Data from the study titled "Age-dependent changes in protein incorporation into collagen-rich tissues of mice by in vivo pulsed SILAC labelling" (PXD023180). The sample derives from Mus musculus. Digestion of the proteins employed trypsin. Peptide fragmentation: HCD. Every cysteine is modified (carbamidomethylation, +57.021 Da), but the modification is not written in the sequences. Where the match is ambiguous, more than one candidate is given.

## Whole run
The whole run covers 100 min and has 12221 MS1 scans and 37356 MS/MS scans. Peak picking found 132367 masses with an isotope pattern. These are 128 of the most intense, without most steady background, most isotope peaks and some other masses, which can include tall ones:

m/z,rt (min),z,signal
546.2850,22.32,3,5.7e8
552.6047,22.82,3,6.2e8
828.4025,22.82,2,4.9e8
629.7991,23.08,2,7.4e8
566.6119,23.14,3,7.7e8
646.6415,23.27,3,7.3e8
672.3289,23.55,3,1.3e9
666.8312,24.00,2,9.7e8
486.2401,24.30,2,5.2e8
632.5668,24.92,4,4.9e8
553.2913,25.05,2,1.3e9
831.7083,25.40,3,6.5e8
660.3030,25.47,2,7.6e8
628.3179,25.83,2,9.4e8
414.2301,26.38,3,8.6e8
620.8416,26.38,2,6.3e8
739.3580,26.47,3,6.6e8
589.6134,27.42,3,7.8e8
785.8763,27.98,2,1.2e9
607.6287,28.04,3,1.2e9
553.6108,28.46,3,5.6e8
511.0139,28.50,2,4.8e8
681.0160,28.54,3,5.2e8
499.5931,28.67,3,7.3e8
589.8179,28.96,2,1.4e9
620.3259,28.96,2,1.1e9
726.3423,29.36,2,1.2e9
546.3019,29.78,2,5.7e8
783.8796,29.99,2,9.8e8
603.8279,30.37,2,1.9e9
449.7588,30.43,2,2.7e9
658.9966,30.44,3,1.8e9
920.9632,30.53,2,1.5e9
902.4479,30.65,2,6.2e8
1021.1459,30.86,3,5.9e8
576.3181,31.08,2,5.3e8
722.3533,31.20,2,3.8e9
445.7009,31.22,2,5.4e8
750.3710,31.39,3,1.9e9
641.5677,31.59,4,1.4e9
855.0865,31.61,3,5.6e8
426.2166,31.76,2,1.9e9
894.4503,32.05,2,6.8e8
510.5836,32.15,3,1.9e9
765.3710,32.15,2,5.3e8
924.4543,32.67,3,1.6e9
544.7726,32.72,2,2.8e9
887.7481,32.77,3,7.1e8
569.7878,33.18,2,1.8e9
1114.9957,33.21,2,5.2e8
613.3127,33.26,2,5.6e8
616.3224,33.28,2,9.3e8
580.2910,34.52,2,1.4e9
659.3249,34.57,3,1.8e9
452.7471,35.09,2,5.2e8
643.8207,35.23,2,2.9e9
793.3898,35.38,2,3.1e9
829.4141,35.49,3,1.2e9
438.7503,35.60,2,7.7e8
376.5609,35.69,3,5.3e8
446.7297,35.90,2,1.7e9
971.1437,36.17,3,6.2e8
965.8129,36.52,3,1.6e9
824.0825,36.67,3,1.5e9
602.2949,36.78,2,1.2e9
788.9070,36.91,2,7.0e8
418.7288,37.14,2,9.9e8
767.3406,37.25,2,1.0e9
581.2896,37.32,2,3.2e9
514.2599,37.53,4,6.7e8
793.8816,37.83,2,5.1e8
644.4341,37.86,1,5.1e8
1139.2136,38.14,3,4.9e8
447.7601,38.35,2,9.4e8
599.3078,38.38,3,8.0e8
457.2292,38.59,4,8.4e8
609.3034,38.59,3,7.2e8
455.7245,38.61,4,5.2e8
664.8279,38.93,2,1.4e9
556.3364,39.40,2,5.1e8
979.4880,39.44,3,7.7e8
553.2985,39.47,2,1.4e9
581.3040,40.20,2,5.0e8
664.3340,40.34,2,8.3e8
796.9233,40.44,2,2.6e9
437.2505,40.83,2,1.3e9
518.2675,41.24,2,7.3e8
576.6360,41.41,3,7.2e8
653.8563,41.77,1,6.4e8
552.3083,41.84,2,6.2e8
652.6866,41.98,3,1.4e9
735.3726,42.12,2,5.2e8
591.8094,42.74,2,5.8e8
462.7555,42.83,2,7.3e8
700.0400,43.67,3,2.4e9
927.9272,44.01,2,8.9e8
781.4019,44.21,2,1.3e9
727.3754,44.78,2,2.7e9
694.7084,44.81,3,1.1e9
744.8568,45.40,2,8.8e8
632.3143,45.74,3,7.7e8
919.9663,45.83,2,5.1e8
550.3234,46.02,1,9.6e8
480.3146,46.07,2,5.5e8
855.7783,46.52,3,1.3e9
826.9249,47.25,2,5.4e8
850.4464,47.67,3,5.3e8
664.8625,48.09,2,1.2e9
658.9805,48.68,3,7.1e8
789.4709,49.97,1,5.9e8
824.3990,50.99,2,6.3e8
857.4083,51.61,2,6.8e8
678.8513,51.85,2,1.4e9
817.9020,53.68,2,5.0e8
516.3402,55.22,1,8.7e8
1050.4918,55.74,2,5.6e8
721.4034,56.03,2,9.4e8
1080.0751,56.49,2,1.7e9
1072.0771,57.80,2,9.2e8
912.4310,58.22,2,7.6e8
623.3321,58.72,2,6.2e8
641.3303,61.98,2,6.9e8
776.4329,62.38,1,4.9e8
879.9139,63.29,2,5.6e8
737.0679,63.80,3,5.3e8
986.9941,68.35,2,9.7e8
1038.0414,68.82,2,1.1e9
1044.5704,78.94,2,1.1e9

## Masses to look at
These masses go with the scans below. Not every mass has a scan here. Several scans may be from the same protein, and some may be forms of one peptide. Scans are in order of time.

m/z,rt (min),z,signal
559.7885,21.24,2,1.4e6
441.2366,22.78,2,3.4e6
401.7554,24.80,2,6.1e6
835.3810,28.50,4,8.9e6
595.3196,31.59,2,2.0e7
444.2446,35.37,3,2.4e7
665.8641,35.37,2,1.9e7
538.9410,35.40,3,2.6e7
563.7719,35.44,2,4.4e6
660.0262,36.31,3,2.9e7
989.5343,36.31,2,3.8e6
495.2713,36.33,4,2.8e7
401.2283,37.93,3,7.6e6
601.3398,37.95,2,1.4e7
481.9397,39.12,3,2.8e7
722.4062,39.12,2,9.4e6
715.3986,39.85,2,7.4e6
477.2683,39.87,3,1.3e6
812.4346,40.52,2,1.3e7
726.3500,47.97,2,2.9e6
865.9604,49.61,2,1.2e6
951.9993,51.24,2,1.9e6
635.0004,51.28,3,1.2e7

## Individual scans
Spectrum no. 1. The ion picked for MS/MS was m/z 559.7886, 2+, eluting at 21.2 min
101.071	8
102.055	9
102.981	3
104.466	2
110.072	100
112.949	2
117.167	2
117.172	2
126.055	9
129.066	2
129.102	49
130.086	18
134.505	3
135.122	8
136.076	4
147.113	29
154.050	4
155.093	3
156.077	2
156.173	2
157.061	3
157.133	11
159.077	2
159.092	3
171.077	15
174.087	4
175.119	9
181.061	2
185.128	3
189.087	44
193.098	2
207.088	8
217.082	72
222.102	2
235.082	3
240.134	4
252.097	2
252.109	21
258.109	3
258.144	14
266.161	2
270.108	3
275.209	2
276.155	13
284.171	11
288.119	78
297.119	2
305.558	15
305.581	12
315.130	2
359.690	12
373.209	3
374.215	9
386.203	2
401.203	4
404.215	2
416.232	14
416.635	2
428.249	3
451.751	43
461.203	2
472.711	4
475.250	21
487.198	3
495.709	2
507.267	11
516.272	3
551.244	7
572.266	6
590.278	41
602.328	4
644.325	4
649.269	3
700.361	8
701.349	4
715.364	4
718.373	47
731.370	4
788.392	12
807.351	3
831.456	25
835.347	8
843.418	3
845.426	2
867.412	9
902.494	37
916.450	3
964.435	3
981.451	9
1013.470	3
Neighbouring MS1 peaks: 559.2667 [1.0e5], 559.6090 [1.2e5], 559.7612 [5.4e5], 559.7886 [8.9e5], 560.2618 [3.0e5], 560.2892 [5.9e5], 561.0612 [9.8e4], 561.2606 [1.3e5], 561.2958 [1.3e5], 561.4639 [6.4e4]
Assigned peaks:
ion	m/z
y1	147.113
y2	276.155
y3	404.215
y4	475.250
y5	590.278
y6	718.373
y6(2+)	359.690
y7	831.456
y7(2+)	416.232
y8	902.494
y8(2+)	451.751
y9(2+)	516.272
b2	217.082
b3	288.119
b4	401.203
b6	644.325
b7	715.364
b8	843.418
y1-18	129.102
y1-17	130.086
y2-18	258.144
y3-18	386.203
y5-18	572.266
y6-18	700.361
y6-17	701.349
y9-18(2+)	507.267
b3-18	270.108
a2	189.087
a4	373.209
internal AL-28	157.133
internal AL	185.128
internal QE	258.109
internal DAQ	315.130
internal ALKD	428.249
Q immonium	101.071
E immonium	102.055
Likeliest peptide: SEALKDAQEK
Certainty: 99%
Protein: Tropomyosin alpha-1 chain (Tpm1, P58771) (or a close relative)

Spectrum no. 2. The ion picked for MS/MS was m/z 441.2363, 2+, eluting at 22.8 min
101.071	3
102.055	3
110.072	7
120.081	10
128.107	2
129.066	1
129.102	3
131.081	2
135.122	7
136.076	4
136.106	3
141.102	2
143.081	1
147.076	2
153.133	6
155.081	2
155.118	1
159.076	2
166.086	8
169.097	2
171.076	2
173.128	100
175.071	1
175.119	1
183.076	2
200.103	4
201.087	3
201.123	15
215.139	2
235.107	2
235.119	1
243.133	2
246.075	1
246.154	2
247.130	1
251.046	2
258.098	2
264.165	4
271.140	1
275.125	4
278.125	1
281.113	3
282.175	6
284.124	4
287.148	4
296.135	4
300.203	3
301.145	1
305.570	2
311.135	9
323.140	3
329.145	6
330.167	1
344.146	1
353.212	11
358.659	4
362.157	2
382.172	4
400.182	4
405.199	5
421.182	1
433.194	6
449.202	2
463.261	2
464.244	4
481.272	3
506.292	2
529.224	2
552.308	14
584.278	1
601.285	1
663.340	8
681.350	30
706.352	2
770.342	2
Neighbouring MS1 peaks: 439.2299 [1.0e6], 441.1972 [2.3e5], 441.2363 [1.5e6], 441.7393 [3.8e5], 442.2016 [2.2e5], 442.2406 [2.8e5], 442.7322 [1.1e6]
Assigned peaks:
ion	m/z
y1	153.133
y2	282.175
y3	353.212
y4	481.272
y5	552.308
y6	681.350
b2	201.123
b3	330.167
y1-18	135.122
y1-17	136.106
y2-18	264.165
y4-18	463.261
y4-17	464.244
y6-18	663.340
a2	173.128
internal EA-18	183.076
internal AQ	200.103
internal EA	201.087
internal LE-28	215.139
internal LE	243.133
internal AQA	271.140
internal EAQ-18	311.135
internal EAQ	329.145
internal EAQA	400.182
Q immonium	101.071
E immonium	102.055
Likeliest peptide: SLEAQAEK[Label:13C(6)]
Certainty: 99%
Protein: Tropomyosin alpha-1 chain (Tpm1, P58771) (or a close relative)

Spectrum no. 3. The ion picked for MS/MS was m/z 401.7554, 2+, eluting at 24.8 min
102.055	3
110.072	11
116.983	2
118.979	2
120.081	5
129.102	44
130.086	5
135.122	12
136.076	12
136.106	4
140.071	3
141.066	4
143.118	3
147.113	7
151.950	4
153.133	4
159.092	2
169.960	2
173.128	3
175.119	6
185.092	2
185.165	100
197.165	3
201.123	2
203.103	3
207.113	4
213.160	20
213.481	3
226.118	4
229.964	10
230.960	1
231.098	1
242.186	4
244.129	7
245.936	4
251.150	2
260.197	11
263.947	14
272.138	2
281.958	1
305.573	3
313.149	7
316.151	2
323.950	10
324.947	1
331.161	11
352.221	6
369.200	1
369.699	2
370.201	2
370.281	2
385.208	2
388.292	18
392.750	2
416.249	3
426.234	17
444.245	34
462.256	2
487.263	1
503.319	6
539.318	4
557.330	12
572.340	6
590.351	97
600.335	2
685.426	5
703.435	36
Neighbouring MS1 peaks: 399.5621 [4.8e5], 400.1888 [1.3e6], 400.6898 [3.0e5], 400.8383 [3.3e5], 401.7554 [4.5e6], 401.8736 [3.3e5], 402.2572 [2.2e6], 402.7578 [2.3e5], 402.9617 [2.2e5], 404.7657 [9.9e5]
Assigned peaks:
ion	m/z
y1	147.113
y2	260.197
y3	388.292
y4	503.319
y5	590.351
y6	703.435
y6(2+)	352.221
b2	213.160
y1-18	129.102
y1-17	130.086
y2-18	242.186
y3-18	370.281
y5-18	572.340
y6-18	685.426
a2	185.165
precursor-18(2+)	392.750
internal LS-28	173.128
internal LS	201.123
internal DK	244.129
internal SDK-18	313.149
internal LSD	316.151
internal SDK	331.161
internal LSDK	444.245
Likeliest peptide: VLSDKLK
Certainty: 99%
Protein: Tropomyosin alpha-1 chain (Tpm1, P58771)

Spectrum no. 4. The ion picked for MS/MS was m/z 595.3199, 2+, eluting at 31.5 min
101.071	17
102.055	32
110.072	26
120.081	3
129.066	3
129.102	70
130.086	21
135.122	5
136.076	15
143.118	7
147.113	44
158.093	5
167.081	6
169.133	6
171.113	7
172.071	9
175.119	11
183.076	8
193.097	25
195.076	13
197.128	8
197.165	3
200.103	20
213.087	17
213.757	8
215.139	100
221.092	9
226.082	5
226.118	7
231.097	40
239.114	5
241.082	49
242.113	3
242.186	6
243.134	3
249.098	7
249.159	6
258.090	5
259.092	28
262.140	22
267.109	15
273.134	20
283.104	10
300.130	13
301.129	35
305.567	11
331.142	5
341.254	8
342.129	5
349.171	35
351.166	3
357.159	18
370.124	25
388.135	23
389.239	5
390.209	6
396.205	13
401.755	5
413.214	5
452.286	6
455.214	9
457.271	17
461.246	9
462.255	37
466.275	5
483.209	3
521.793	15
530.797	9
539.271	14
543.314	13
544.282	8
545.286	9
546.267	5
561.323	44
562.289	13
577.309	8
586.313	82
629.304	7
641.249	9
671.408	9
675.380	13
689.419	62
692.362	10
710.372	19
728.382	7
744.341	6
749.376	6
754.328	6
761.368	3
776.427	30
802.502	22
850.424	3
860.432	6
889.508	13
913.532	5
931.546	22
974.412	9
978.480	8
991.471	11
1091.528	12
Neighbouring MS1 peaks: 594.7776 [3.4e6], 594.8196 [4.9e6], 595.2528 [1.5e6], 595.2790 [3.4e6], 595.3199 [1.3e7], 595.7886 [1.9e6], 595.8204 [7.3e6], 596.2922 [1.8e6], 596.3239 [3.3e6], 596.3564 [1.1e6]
Assigned peaks:
ion	m/z
y1	147.113
y2	262.140
y3	349.171
y4	462.255
y5	561.323
y6	689.419
y7	802.502
y7(2+)	401.755
y8	931.546
y8(2+)	466.275
y9(2+)	530.797
b2	259.092
b3	388.135
b6	728.382
y1-18	129.102
y1-17	130.086
y5-18	543.314
y6-18	671.408
y8-18	913.532
y8-18(2+)	457.271
y9-18(2+)	521.793
b2-18	241.082
b3-18	370.124
b4-18	483.209
b6-18	710.372
a1	102.055
a2	231.097
precursor-18(2+)	586.313
internal EI-28	215.139
internal IK	242.186
internal EI	243.134
internal IKV	341.254
Likeliest peptide: EEEIKVLSDK
Certainty: 99%
Protein: Tropomyosin alpha-1 chain (Tpm1, P58771)

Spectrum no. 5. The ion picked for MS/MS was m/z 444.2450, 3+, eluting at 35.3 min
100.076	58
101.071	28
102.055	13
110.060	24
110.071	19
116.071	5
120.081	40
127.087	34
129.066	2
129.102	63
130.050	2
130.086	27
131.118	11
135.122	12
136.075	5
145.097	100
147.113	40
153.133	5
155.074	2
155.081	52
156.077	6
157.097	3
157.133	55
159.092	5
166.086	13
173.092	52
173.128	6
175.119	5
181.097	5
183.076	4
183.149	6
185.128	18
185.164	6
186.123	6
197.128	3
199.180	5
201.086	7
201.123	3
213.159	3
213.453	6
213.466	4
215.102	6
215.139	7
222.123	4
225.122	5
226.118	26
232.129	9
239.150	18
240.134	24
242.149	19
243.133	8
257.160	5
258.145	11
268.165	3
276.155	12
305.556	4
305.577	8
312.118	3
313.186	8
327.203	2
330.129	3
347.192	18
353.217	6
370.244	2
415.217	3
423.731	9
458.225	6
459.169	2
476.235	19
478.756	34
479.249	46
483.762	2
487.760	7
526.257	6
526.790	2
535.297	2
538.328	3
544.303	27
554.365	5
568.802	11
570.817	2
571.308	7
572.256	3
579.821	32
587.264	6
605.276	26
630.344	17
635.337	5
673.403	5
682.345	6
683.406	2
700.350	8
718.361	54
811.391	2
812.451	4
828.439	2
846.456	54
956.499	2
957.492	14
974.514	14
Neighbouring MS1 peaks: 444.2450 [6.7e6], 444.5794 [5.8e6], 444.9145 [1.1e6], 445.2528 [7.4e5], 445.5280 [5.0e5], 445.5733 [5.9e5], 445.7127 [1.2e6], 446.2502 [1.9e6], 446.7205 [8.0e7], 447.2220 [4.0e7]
Assigned peaks:
ion	m/z
y1	147.113
y2	276.155
y3	347.192
y4	476.235
y5	605.276
y6	718.361
y7	846.456
y7(2+)	423.731
y8	974.514
y8(2+)	487.760
y9(2+)	544.303
y10(2+)	579.821
y11(2+)	630.344
b2	173.092
y1-18	129.102
y1-17	130.086
y2-18	258.145
y4-18	458.225
y5-18	587.264
y6-18	700.350
y7-18	828.439
y7-17(2+)	415.217
y8-18	956.499
y8-17	957.492
y8-18(2+)	478.756
y8-17(2+)	479.249
y9-18(2+)	535.297
y10-18(2+)	570.817
y10-17(2+)	571.308
b2-18	155.081
b3-18	226.118
b9-18(2+)	483.762
a2	145.097
internal AL-28	157.133
internal EA-18	183.076
internal AL	185.128
internal EA	201.086
internal LE-28	215.139
internal LE-18	225.122
internal LQ	242.149
internal LE	243.133
internal QK	257.160
internal EEA-18	312.118
internal ALQ	313.186
internal EEA	330.129
internal LQK	370.244
internal EEAE	459.169
Q immonium	101.071
E immonium	102.055
Likeliest peptide: ATALQKLEEAEK
Certainty: 99%
Protein: Tropomyosin alpha-1 chain (Tpm1, P58771) (or a close relative)

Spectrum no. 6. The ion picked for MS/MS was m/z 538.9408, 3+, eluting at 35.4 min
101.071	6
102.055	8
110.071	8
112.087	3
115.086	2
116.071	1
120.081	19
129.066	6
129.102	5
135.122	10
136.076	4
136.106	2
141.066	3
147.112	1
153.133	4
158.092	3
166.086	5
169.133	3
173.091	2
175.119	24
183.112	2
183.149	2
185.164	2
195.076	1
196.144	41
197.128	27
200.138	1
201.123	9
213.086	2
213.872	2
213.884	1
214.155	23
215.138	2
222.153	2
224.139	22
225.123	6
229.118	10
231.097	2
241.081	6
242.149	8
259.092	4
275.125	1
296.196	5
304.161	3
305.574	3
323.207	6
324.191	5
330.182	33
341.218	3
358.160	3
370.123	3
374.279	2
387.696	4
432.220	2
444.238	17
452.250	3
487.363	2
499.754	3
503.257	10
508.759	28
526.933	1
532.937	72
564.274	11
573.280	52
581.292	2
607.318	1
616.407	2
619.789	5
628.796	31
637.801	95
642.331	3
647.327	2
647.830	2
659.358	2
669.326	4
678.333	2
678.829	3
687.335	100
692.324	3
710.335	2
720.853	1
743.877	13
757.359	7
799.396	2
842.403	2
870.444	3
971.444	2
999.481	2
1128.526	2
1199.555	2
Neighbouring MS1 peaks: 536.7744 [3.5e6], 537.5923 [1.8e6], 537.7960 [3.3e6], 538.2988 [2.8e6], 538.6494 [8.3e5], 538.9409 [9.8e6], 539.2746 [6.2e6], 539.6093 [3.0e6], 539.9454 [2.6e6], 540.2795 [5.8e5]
Assigned peaks:
ion	m/z
y1	175.119
y2	304.161
y3	432.220
y4	503.257
y5	659.358
y5(2+)	330.182
y6(2+)	387.696
y7(2+)	444.238
y8(2+)	508.759
y9(2+)	573.280
y10(2+)	637.801
y11(2+)	687.335
y12(2+)	743.877
b2	242.149
b3	341.218
b12(2+)	720.853
y1-17	158.092
y5-17	642.331
y6-17	757.359
y7-17	870.444
y8-17	999.481
y8-18(2+)	499.754
y9-17	1128.526
y9-18(2+)	564.274
y10-18(2+)	628.796
y11-18(2+)	678.333
y11-17(2+)	678.829
b2-18	224.139
b2-17	225.123
b3-18	323.207
b3-17	324.191
b4-18	452.250
b5-18	581.292
b6-18	710.335
b11-18(2+)	647.327
a1	101.071
a2	214.155
precursor-18(3+)	532.937
internal VE-28	201.123
internal VE	229.118
internal EE-28	231.097
internal EE-18	241.081
internal EE	259.092
internal VEE	358.160
E immonium	102.055
R-17 immonium	112.087
b11-18(2+) 13C	647.830
Likeliest peptide: QLVEEELDRAQER
Certainty: 99%
Protein: Tropomyosin alpha-1 chain (Tpm1, P58771) (or a close relative)

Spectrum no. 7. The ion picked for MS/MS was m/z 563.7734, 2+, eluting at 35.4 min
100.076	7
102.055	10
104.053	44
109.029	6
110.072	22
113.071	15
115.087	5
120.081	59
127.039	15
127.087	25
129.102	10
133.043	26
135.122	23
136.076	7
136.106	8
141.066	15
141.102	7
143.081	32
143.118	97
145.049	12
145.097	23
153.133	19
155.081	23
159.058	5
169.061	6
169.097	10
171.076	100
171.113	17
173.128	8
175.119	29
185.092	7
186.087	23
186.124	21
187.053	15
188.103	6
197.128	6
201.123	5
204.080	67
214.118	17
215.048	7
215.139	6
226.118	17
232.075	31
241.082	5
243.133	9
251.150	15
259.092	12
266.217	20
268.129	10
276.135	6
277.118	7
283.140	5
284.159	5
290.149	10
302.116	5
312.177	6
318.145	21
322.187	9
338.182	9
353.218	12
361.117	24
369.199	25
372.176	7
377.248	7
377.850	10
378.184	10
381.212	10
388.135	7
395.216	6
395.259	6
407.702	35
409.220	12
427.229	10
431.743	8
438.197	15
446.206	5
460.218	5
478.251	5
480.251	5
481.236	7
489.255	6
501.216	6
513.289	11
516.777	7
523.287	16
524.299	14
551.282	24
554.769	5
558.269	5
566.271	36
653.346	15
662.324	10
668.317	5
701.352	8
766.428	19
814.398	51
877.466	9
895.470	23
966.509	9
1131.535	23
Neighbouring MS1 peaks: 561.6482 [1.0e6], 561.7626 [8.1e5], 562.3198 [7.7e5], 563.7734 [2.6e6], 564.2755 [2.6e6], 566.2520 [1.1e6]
Assigned peaks:
ion	m/z
y1	153.133
y2	266.217
y3	395.259
y4	524.299
y5	653.346
y6	766.428
y7	895.470
y8	966.509
b2	232.075
b3	361.117
y1-18	135.122
y1-17	136.106
y3-18	377.248
y7-18	877.466
a1	133.043
a2	204.080
precursor-18(2+)	554.769
E immonium	102.055
Likeliest peptide: CAELEEELK[Label:13C(6)]
Certainty: 99%
Protein: Tropomyosin alpha-1 chain (Tpm1, P58771)

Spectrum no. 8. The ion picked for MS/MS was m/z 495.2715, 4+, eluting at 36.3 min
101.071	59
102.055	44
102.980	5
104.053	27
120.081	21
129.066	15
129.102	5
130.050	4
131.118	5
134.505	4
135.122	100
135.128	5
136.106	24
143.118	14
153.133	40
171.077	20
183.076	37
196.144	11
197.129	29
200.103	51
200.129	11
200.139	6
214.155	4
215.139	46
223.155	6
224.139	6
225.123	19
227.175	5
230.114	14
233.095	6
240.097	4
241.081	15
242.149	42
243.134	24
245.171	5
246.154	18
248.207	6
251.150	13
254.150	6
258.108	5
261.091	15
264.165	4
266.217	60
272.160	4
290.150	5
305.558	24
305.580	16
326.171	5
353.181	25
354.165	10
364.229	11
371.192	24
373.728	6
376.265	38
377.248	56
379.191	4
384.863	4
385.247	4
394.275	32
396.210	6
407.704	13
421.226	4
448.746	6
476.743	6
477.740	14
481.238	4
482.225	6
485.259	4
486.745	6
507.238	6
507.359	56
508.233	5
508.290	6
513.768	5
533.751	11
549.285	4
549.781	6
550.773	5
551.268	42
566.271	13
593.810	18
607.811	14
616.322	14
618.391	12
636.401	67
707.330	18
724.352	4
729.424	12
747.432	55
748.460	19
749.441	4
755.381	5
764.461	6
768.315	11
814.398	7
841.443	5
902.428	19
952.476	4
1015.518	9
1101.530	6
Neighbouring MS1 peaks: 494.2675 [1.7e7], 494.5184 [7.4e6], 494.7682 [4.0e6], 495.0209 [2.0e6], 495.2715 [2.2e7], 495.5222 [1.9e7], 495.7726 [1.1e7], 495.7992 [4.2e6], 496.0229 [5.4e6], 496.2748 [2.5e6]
Assigned peaks:
ion	m/z
y1	153.133
y2	266.217
y3	394.275
y4	507.359
y5	636.401
y6	764.461
b2	200.103
b4(2+)	225.123
b6	707.330
b6(2+)	354.165
b7	841.443
b7(2+)	421.226
b8(2+)	486.745
b9	1101.530
b9(2+)	551.268
b10(2+)	607.811
y1-18	135.122
y1-17	136.106
y2-18	248.207
y3-18	376.265
y3-17	377.248
y5-18	618.391
y6-17	747.432
y6-18(2+)	373.728
b2-17	183.076
b8-18(2+)	477.740
internal IQ-28	214.155
internal EI-28	215.139
internal QE-28	230.114
internal ME-28	233.095
internal QE-18	240.097
internal IQ	242.149
internal EI	243.134
internal EK[Label:13C(6)]-18	246.154
internal QE	258.108
internal ME	261.091
internal EK[Label:13C(6)]	264.165
internal EIQ-18	353.181
internal EIQ	371.192
internal K[Label:13C(6)]DE	379.191
internal K[Label:13C(6)]DEE	508.233
internal K[Label:13C(6)]MEI	508.290
Q immonium	101.071
E immonium	102.055
M immonium	104.053
Likeliest peptide: AQK[Label:13C(6)]DEEK[Label:13C(6)]MEIQEIQLK[Label:13C(6)]
Certainty: 99%
Protein: Tropomyosin alpha-1 chain (Tpm1, P58771)

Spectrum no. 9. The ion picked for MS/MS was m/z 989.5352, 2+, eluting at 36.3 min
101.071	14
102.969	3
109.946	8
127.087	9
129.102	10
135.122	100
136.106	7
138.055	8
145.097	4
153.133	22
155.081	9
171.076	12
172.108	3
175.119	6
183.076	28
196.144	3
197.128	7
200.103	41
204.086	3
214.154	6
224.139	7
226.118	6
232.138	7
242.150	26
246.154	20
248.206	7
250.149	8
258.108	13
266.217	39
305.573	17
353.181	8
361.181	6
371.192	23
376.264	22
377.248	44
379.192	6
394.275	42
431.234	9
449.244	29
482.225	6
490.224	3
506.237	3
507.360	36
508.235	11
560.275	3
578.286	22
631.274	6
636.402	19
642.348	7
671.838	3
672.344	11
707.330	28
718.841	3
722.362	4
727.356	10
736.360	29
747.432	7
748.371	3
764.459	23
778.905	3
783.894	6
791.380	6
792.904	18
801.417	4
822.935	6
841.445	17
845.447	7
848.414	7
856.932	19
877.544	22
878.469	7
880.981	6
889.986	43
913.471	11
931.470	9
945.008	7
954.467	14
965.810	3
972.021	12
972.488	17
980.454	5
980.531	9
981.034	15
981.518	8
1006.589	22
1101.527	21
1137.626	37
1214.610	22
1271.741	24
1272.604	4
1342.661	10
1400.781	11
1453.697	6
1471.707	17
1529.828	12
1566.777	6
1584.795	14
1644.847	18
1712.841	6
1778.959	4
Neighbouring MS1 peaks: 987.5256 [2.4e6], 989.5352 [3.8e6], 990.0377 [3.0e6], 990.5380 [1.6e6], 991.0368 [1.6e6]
The same neutral mass as scan 8, at another charge and at about the same time. Recurring here: scan 8's b7, b9, y1, y2, y3, y4, y5 and y6.
Assigned peaks:
ion	m/z
y1	153.133
y2	266.217
y3	394.275
y4	507.360
y5	636.402
y6	764.459
y7	877.544
y8	1006.589
y9	1137.626
y10	1271.741
y11	1400.781
y12	1529.828
y13	1644.847
y13(2+)	822.935
y14	1778.959
y14(2+)	889.986
b2	200.103
b4	449.244
b5	578.286
b6	707.330
b7	841.445
b8	972.488
b9	1101.527
b10	1214.610
b11	1342.661
b11(2+)	671.838
b12	1471.707
b12(2+)	736.360
b13	1584.795
b13(2+)	792.904
b14	1712.841
b14(2+)	856.932
b15(2+)	913.471
y1-18	135.122
y1-17	136.106
y2-18	248.206
y3-18	376.264
y3-17	377.248
y6-17	747.432
y14-18(2+)	880.981
y15-18(2+)	945.008
b2-17	183.076
b4-18	431.234
b5-18	560.275
b8-18	954.467
b12-18	1453.697
b12-18(2+)	727.356
b13-18	1566.777
b13-18(2+)	783.894
b14-17(2+)	848.414
a2	172.108
precursor-18(2+)	980.531
internal IQ-28	214.154
internal IQ	242.150
internal K[Label:13C(6)]D	250.149
internal QE	258.108
internal EIQ-18	353.181
internal K[Label:13C(6)]DE-18	361.181
internal EIQ	371.192
internal K[Label:13C(6)]DE	379.192
internal K[Label:13C(6)]DEE	508.235
Q immonium	101.071
precursor-18(2+) 13C	981.034
Likeliest peptide: AQK[Label:13C(6)]DEEK[Label:13C(6)]MEIQEIQLK[Label:13C(6)]
Certainty: 99%
Protein: Tropomyosin alpha-1 chain (Tpm1, P58771)

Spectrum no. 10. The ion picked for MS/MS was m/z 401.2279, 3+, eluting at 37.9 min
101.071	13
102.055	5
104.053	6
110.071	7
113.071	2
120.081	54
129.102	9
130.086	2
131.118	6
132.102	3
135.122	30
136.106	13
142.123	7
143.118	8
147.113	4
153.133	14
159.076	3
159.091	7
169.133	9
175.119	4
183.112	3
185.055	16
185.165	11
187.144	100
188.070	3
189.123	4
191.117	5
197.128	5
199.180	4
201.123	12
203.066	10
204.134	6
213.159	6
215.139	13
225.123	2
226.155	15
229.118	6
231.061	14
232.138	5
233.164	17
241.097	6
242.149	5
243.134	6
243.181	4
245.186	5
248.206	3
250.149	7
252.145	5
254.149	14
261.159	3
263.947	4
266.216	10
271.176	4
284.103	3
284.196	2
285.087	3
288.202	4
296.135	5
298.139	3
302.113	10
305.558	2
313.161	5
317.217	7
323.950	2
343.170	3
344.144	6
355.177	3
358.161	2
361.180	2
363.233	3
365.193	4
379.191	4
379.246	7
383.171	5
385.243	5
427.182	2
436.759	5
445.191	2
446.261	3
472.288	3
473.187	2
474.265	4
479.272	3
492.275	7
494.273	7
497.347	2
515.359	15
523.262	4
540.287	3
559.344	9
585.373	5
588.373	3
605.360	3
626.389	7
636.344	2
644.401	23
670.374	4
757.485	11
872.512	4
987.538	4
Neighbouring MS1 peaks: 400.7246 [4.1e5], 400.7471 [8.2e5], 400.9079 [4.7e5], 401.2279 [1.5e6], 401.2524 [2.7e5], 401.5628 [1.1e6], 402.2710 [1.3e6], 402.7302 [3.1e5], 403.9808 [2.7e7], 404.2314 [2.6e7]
Assigned peaks:
ion	m/z
y1	153.133
y2	266.216
y4	515.359
y5	644.401
y6	757.485
y6(2+)	379.246
y7	872.512
y7(2+)	436.759
y8	987.538
y8(2+)	494.273
b2	215.139
b4	445.191
y1-18	135.122
y1-17	136.106
y2-18	248.206
y4-18	497.347
y5-18	626.389
b2-18	197.128
b4-18	427.182
a2	187.144
internal IDD	344.144
internal DLE	358.161
internal EDK[Label:13C(6)]-18	361.180
internal DK[Label:13C(6)]L	363.233
internal EDK[Label:13C(6)]	379.191
internal DDLE	473.187
internal LEDK[Label:13C(6)]	492.275
E immonium	102.055
Likeliest peptide: TIDDLEDK[Label:13C(6)]LK[Label:13C(6)]
Certainty: 99%
Protein: a variant or close relative of Tropomyosin alpha-1 chain (Tpm1, P58771)

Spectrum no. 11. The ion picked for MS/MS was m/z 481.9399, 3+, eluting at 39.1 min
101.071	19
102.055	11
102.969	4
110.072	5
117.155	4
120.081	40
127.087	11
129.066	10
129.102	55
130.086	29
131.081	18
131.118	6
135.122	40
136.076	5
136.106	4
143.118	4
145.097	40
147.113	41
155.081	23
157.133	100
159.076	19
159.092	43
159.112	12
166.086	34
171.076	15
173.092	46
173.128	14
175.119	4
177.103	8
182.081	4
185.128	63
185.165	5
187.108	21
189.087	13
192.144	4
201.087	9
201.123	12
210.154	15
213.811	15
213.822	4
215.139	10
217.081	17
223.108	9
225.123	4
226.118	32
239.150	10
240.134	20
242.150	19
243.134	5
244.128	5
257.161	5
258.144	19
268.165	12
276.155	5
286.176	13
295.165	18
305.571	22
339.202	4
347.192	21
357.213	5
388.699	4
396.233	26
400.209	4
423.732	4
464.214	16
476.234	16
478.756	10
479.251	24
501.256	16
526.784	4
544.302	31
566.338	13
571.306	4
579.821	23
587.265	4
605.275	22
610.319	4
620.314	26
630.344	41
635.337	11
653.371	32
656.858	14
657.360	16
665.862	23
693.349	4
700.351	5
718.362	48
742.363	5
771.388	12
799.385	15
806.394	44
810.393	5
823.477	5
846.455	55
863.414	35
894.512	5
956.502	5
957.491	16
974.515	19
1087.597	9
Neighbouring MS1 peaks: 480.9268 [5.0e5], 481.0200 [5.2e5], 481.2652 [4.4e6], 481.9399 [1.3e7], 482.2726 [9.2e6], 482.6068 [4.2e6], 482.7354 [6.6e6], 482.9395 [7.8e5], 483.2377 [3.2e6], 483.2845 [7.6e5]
Against scan 5, this peptide measures about 113.08 Da heavier. The peaks in common include scan 5's y5, y6, y7, y7(2+), y8, y9(2+), y10(2+) and y11(2+). Moved by the same mass: that scan's b2 to 286.176 (b3 here).
Assigned peaks:
ion	m/z
y1	147.113
y2	276.155
y3	347.192
y4	476.234
y5	605.275
y6	718.362
y7	846.455
y7(2+)	423.732
y8	974.515
y9	1087.597
y9(2+)	544.302
y10(2+)	579.821
y11(2+)	630.344
y12(2+)	665.862
b2	185.128
b3	286.176
b4	357.213
y1-18	129.102
y1-17	130.086
y2-18	258.144
y5-18	587.265
y6-18	700.351
y8-18	956.502
y8-17	957.491
y8-18(2+)	478.756
y8-17(2+)	479.251
y10-17(2+)	571.306
y12-18(2+)	656.858
b3-18	268.165
b4-18	339.202
a2	157.133
internal ATA-18	226.118
internal ATA	244.128
Q immonium	101.071
E immonium	102.055
y12-18(2+) 13C	657.360
Likeliest peptide: LATALQKLEEAEK
Certainty: 99%
Protein: Tropomyosin alpha-1 chain (Tpm1, P58771) (or a close relative)

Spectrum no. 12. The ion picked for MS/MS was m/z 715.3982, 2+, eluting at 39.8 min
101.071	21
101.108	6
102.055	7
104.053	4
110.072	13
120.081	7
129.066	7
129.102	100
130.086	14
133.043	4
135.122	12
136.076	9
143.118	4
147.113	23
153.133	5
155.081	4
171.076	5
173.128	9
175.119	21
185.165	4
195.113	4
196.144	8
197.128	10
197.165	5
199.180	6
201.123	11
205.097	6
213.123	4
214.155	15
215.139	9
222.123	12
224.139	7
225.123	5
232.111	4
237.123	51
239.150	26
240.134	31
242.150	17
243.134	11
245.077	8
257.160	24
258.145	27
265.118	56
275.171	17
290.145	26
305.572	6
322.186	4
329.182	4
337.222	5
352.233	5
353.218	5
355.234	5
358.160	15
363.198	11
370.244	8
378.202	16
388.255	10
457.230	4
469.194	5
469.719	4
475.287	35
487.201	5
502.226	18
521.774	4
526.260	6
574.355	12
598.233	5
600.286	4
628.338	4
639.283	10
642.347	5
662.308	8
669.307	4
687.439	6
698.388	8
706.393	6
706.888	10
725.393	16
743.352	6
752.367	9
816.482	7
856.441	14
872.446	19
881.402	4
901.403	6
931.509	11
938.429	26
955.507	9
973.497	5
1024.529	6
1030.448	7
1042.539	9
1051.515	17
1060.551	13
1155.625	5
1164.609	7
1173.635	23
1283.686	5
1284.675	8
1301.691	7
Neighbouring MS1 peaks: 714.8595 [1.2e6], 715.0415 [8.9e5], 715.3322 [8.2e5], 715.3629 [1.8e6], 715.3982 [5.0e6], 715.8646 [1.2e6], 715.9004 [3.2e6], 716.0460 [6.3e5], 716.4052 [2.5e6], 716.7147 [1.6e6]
Assigned peaks:
ion	m/z
y1	147.113
y2	275.171
y3	388.255
y4	475.287
y5	574.355
y6	687.439
y7	816.482
y8	931.509
y9	1060.551
y10	1173.635
y11	1301.691
b2	257.160
b3	370.244
b6	743.352
b7	856.441
b8	955.507
b9	1042.539
b9(2+)	521.774
b10	1155.625
b11	1283.686
b11(2+)	642.347
y1-18	129.102
y1-17	130.086
y2-17	258.145
y11-17	1284.675
b2-18	239.150
b2-17	240.134
b3-18	352.233
b3-17	353.218
b9-18	1024.529
a1	101.108
precursor-18(2+)	706.393
precursor-17(2+)	706.888
internal SLQ	329.182
internal LED	358.160
internal DELV	457.230
internal LEDE	487.201
Q immonium	101.071
E immonium	102.055
Likeliest peptide: KQLEDELVSLQK
Certainty: 99%
Protein: Tropomyosin alpha-1 chain (Tpm1, P58771)

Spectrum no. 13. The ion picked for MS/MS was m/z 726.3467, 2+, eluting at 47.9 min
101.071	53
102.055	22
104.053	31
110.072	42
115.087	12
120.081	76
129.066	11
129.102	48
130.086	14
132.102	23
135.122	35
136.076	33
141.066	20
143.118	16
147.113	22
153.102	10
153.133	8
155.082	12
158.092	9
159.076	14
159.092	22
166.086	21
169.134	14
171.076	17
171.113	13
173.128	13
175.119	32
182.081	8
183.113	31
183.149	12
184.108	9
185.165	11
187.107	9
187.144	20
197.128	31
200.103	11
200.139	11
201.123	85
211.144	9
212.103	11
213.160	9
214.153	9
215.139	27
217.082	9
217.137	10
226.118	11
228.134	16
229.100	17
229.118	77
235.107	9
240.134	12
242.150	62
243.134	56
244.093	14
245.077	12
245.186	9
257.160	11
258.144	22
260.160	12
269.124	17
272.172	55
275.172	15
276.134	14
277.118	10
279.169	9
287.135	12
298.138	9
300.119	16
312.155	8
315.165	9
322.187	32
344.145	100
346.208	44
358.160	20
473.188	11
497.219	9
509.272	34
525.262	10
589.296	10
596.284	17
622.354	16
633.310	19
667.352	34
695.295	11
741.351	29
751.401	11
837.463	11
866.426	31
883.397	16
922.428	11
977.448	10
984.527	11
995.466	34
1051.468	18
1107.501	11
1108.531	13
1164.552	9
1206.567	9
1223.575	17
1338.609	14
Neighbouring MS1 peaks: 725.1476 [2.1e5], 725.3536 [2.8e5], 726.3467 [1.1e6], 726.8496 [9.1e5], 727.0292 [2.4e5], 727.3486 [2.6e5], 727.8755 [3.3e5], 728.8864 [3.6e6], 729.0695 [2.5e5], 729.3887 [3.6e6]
Assigned peaks:
ion	m/z
y1	147.113
y2	275.172
y3	346.208
y4	509.272
y5	622.354
y6	751.401
y7	866.426
y8	995.466
y10	1223.575
y11	1338.609
b2	229.118
b3	344.145
y1-18	129.102
y1-17	130.086
y2-18	257.160
y2-17	258.144
y8-18	977.448
a2	201.123
internal DLE	358.160
internal DDLE	473.188
Q immonium	101.071
E immonium	102.055
Y immonium	136.076
Likeliest peptide: IDDLEDELYAQK
Certainty: 99%
Protein: Tropomyosin alpha-1 chain (Tpm1, P58771) (or a close relative)

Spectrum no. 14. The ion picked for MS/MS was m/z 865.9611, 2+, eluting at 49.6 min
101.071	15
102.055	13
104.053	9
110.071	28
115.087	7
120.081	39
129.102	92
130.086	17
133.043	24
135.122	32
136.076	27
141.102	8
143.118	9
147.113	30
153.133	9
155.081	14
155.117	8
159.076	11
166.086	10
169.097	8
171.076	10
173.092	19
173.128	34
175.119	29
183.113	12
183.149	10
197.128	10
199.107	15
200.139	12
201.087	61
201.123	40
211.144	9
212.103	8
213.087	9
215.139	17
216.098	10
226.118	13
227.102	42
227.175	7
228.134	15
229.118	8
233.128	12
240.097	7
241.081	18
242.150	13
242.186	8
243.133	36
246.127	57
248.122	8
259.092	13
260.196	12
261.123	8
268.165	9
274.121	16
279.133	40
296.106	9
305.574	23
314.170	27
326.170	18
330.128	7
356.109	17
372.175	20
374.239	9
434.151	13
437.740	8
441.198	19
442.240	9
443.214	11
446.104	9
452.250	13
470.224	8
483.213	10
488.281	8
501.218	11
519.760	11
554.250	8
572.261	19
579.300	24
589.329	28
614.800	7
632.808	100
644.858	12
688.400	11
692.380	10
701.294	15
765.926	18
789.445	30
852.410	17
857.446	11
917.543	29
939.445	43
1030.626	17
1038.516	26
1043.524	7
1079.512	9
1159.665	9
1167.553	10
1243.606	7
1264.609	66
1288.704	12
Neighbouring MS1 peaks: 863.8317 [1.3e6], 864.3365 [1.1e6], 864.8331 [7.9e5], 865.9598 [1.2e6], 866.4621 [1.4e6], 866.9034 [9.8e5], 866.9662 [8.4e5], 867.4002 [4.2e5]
Assigned peaks:
ion	m/z
y1	147.113
y2	260.196
y3	374.239
y4	488.281
y5	589.329
y6	688.400
y7	789.445
y8	917.543
y9	1030.626
y10	1159.665
y11	1288.704
y11(2+)	644.858
y13(2+)	765.926
b2	201.087
b3	314.170
b4	443.214
b6	701.294
b9	1043.524
y1-18	129.102
y1-17	130.086
y2-18	242.186
b5-18	554.250
a2	173.092
precursor-17(2+)	857.446
internal ELE	372.175
internal ELEE	501.218
E immonium	102.055
Likeliest peptide: AELEEELKTVTNNLK
Certainty: 99%
Protein: Tropomyosin alpha-1 chain (Tpm1, P58771)

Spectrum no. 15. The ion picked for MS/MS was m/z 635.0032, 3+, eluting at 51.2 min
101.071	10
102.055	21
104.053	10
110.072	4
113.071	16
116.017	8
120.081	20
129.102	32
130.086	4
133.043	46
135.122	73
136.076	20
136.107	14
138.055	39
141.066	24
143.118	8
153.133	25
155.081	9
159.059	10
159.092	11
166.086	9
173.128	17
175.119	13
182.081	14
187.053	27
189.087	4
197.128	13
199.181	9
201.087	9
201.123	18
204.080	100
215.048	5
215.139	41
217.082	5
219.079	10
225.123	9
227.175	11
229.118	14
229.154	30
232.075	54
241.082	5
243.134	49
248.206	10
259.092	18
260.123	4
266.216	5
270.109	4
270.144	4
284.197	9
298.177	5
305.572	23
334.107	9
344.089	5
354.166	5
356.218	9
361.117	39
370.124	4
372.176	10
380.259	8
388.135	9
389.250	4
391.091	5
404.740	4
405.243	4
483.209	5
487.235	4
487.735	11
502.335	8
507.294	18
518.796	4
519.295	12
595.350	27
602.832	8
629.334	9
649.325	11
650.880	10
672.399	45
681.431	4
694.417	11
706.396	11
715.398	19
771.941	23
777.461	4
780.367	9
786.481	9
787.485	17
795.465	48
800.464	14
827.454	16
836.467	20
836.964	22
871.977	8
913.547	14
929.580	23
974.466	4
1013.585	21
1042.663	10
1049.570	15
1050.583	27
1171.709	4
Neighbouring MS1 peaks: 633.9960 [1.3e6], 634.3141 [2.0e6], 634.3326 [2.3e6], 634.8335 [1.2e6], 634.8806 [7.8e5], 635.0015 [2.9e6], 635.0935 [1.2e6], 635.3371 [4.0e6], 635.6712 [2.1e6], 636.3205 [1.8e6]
Compared with scan 7, the neutral mass is about 776.46 Da heavier. The peaks in common include that scan's b2, b3, y1 and y2. Shifted by that mass: that scan's y3 to 1171.709 (y10 here).
Assigned peaks:
ion	m/z
y1	153.133
y2	266.216
y3	380.259
y5	595.350
y5(2+)	298.177
y6	694.417
y7	795.465
y8	929.580
y9	1042.663
y10	1171.709
y11(2+)	650.880
y12(2+)	715.398
y13(2+)	771.941
y14(2+)	836.467
y15(2+)	871.977
b2	232.075
b3	361.117
y1-18	135.122
y1-17	136.107
y2-18	248.206
y7-18	777.461
y12-18(2+)	706.396
y14-18(2+)	827.454
a1	133.043
a2	204.080
internal ELE-18	354.166
internal EEE-18	370.124
internal ELE	372.176
internal EEE	388.135
E immonium	102.055
y14(2+) 13C	836.964
Likeliest peptide: CAELEEELK[Label:13C(6)]TVTNNLK[Label:13C(6)]
Certainty: 99%
Protein: Tropomyosin alpha-1 chain (Tpm1, P58771)

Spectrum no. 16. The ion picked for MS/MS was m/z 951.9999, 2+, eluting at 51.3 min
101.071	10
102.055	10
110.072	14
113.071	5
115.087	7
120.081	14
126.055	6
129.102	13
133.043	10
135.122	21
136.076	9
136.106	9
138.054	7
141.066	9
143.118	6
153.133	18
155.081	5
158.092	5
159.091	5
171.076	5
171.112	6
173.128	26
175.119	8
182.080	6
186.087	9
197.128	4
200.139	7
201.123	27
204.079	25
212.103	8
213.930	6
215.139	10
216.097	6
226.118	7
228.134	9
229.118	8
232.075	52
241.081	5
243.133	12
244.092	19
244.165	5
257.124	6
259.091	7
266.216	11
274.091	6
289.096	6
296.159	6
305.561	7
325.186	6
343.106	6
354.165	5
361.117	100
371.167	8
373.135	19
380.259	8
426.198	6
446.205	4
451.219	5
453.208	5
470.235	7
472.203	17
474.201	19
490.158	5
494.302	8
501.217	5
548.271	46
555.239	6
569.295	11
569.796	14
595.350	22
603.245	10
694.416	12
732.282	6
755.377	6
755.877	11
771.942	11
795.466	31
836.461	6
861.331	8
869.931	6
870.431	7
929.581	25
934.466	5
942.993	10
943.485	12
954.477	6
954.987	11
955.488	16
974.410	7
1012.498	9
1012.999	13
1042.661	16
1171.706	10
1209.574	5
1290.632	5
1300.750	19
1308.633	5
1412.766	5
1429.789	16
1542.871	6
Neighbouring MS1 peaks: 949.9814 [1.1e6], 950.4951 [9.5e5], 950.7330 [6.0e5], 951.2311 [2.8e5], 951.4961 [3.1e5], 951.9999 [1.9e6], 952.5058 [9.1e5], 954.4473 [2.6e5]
Same neutral mass as scan 15, in a different charge state and at about the same time. The peaks in common include that scan's y5, y6, y7, y8, y9, y10, y13(2+) and y14(2+).
Assigned peaks:
ion	m/z
y1	153.133
y2	266.216
y3	380.259
y4	494.302
y5	595.350
y6	694.416
y7	795.466
y8	929.581
y9	1042.661
y10	1171.706
y11	1300.750
y12	1429.789
y13	1542.871
y13(2+)	771.942
y14(2+)	836.461
b2	232.075
b3	361.117
b4	474.201
b5	603.245
b6	732.282
b7	861.331
b8	974.410
b10	1209.574
b11	1308.633
y1-18	135.122
y1-17	136.106
y12-17	1412.766
b3-18	343.106
b11-18	1290.632
a1	133.043
a2	204.079
a4	446.205
precursor-18(2+)	942.993
precursor-17(2+)	943.485
internal TV-28	173.128
internal NL-28	200.139
internal TV	201.123
internal EL-28	215.139
internal TN	216.097
internal NL	228.134
internal EE-18	241.081
internal EL	243.133
internal EE	259.091
internal ELEE	501.217
E immonium	102.055
Likeliest peptide: CAELEEELK[Label:13C(6)]TVTNNLK[Label:13C(6)]
Certainty: 99%
Protein: Tropomyosin alpha-1 chain (Tpm1, P58771)

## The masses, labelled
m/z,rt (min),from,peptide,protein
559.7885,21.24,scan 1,SEALKDAQEK,Tpm1 (or a close relative)
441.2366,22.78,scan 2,SLEAQAEK[Label:13C(6)],Tpm1 (or a close relative)
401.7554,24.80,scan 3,VLSDKLK,Tpm1
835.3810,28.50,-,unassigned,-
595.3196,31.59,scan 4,EEEIKVLSDK,Tpm1
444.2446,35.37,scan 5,ATALQKLEEAEK,Tpm1 (or a close relative)
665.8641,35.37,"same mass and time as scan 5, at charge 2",ATALQKLEEAEK,Tpm1 (or a close relative)
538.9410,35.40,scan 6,QLVEEELDRAQER,Tpm1 (or a close relative)
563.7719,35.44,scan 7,CAELEEELK[Label:13C(6)],Tpm1
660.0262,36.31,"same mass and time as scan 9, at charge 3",AQK[Label:13C(6)]DEEK[Label:13C(6)]MEIQEIQLK[Label:13C(6)],Tpm1
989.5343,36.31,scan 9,AQK[Label:13C(6)]DEEK[Label:13C(6)]MEIQEIQLK[Label:13C(6)],Tpm1
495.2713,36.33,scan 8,AQK[Label:13C(6)]DEEK[Label:13C(6)]MEIQEIQLK[Label:13C(6)],Tpm1
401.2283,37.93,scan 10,TIDDLEDK[Label:13C(6)]LK[Label:13C(6)],a variant or close relative of Tpm1
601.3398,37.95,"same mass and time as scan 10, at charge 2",TIDDLEDK[Label:13C(6)]LK[Label:13C(6)],a variant or close relative of Tpm1
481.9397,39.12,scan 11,LATALQKLEEAEK,Tpm1 (or a close relative)
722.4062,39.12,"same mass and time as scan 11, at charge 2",LATALQKLEEAEK,Tpm1 (or a close relative)
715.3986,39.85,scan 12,KQLEDELVSLQK,Tpm1
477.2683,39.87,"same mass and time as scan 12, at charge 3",KQLEDELVSLQK,Tpm1
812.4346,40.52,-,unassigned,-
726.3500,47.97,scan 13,IDDLEDELYAQK,Tpm1 (or a close relative)
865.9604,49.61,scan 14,AELEEELKTVTNNLK,Tpm1
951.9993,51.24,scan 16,CAELEEELK[Label:13C(6)]TVTNNLK[Label:13C(6)],Tpm1
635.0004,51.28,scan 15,CAELEEELK[Label:13C(6)]TVTNNLK[Label:13C(6)],Tpm1

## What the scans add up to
- Scans 1, 2, 3, 4, 5, 6, 7, 8, 9, 10, 11, 12, 13, 14, 15 and 16: 14 peptides of Tropomyosin alpha-1 chain (Tpm1, P58771) or of its close relatives.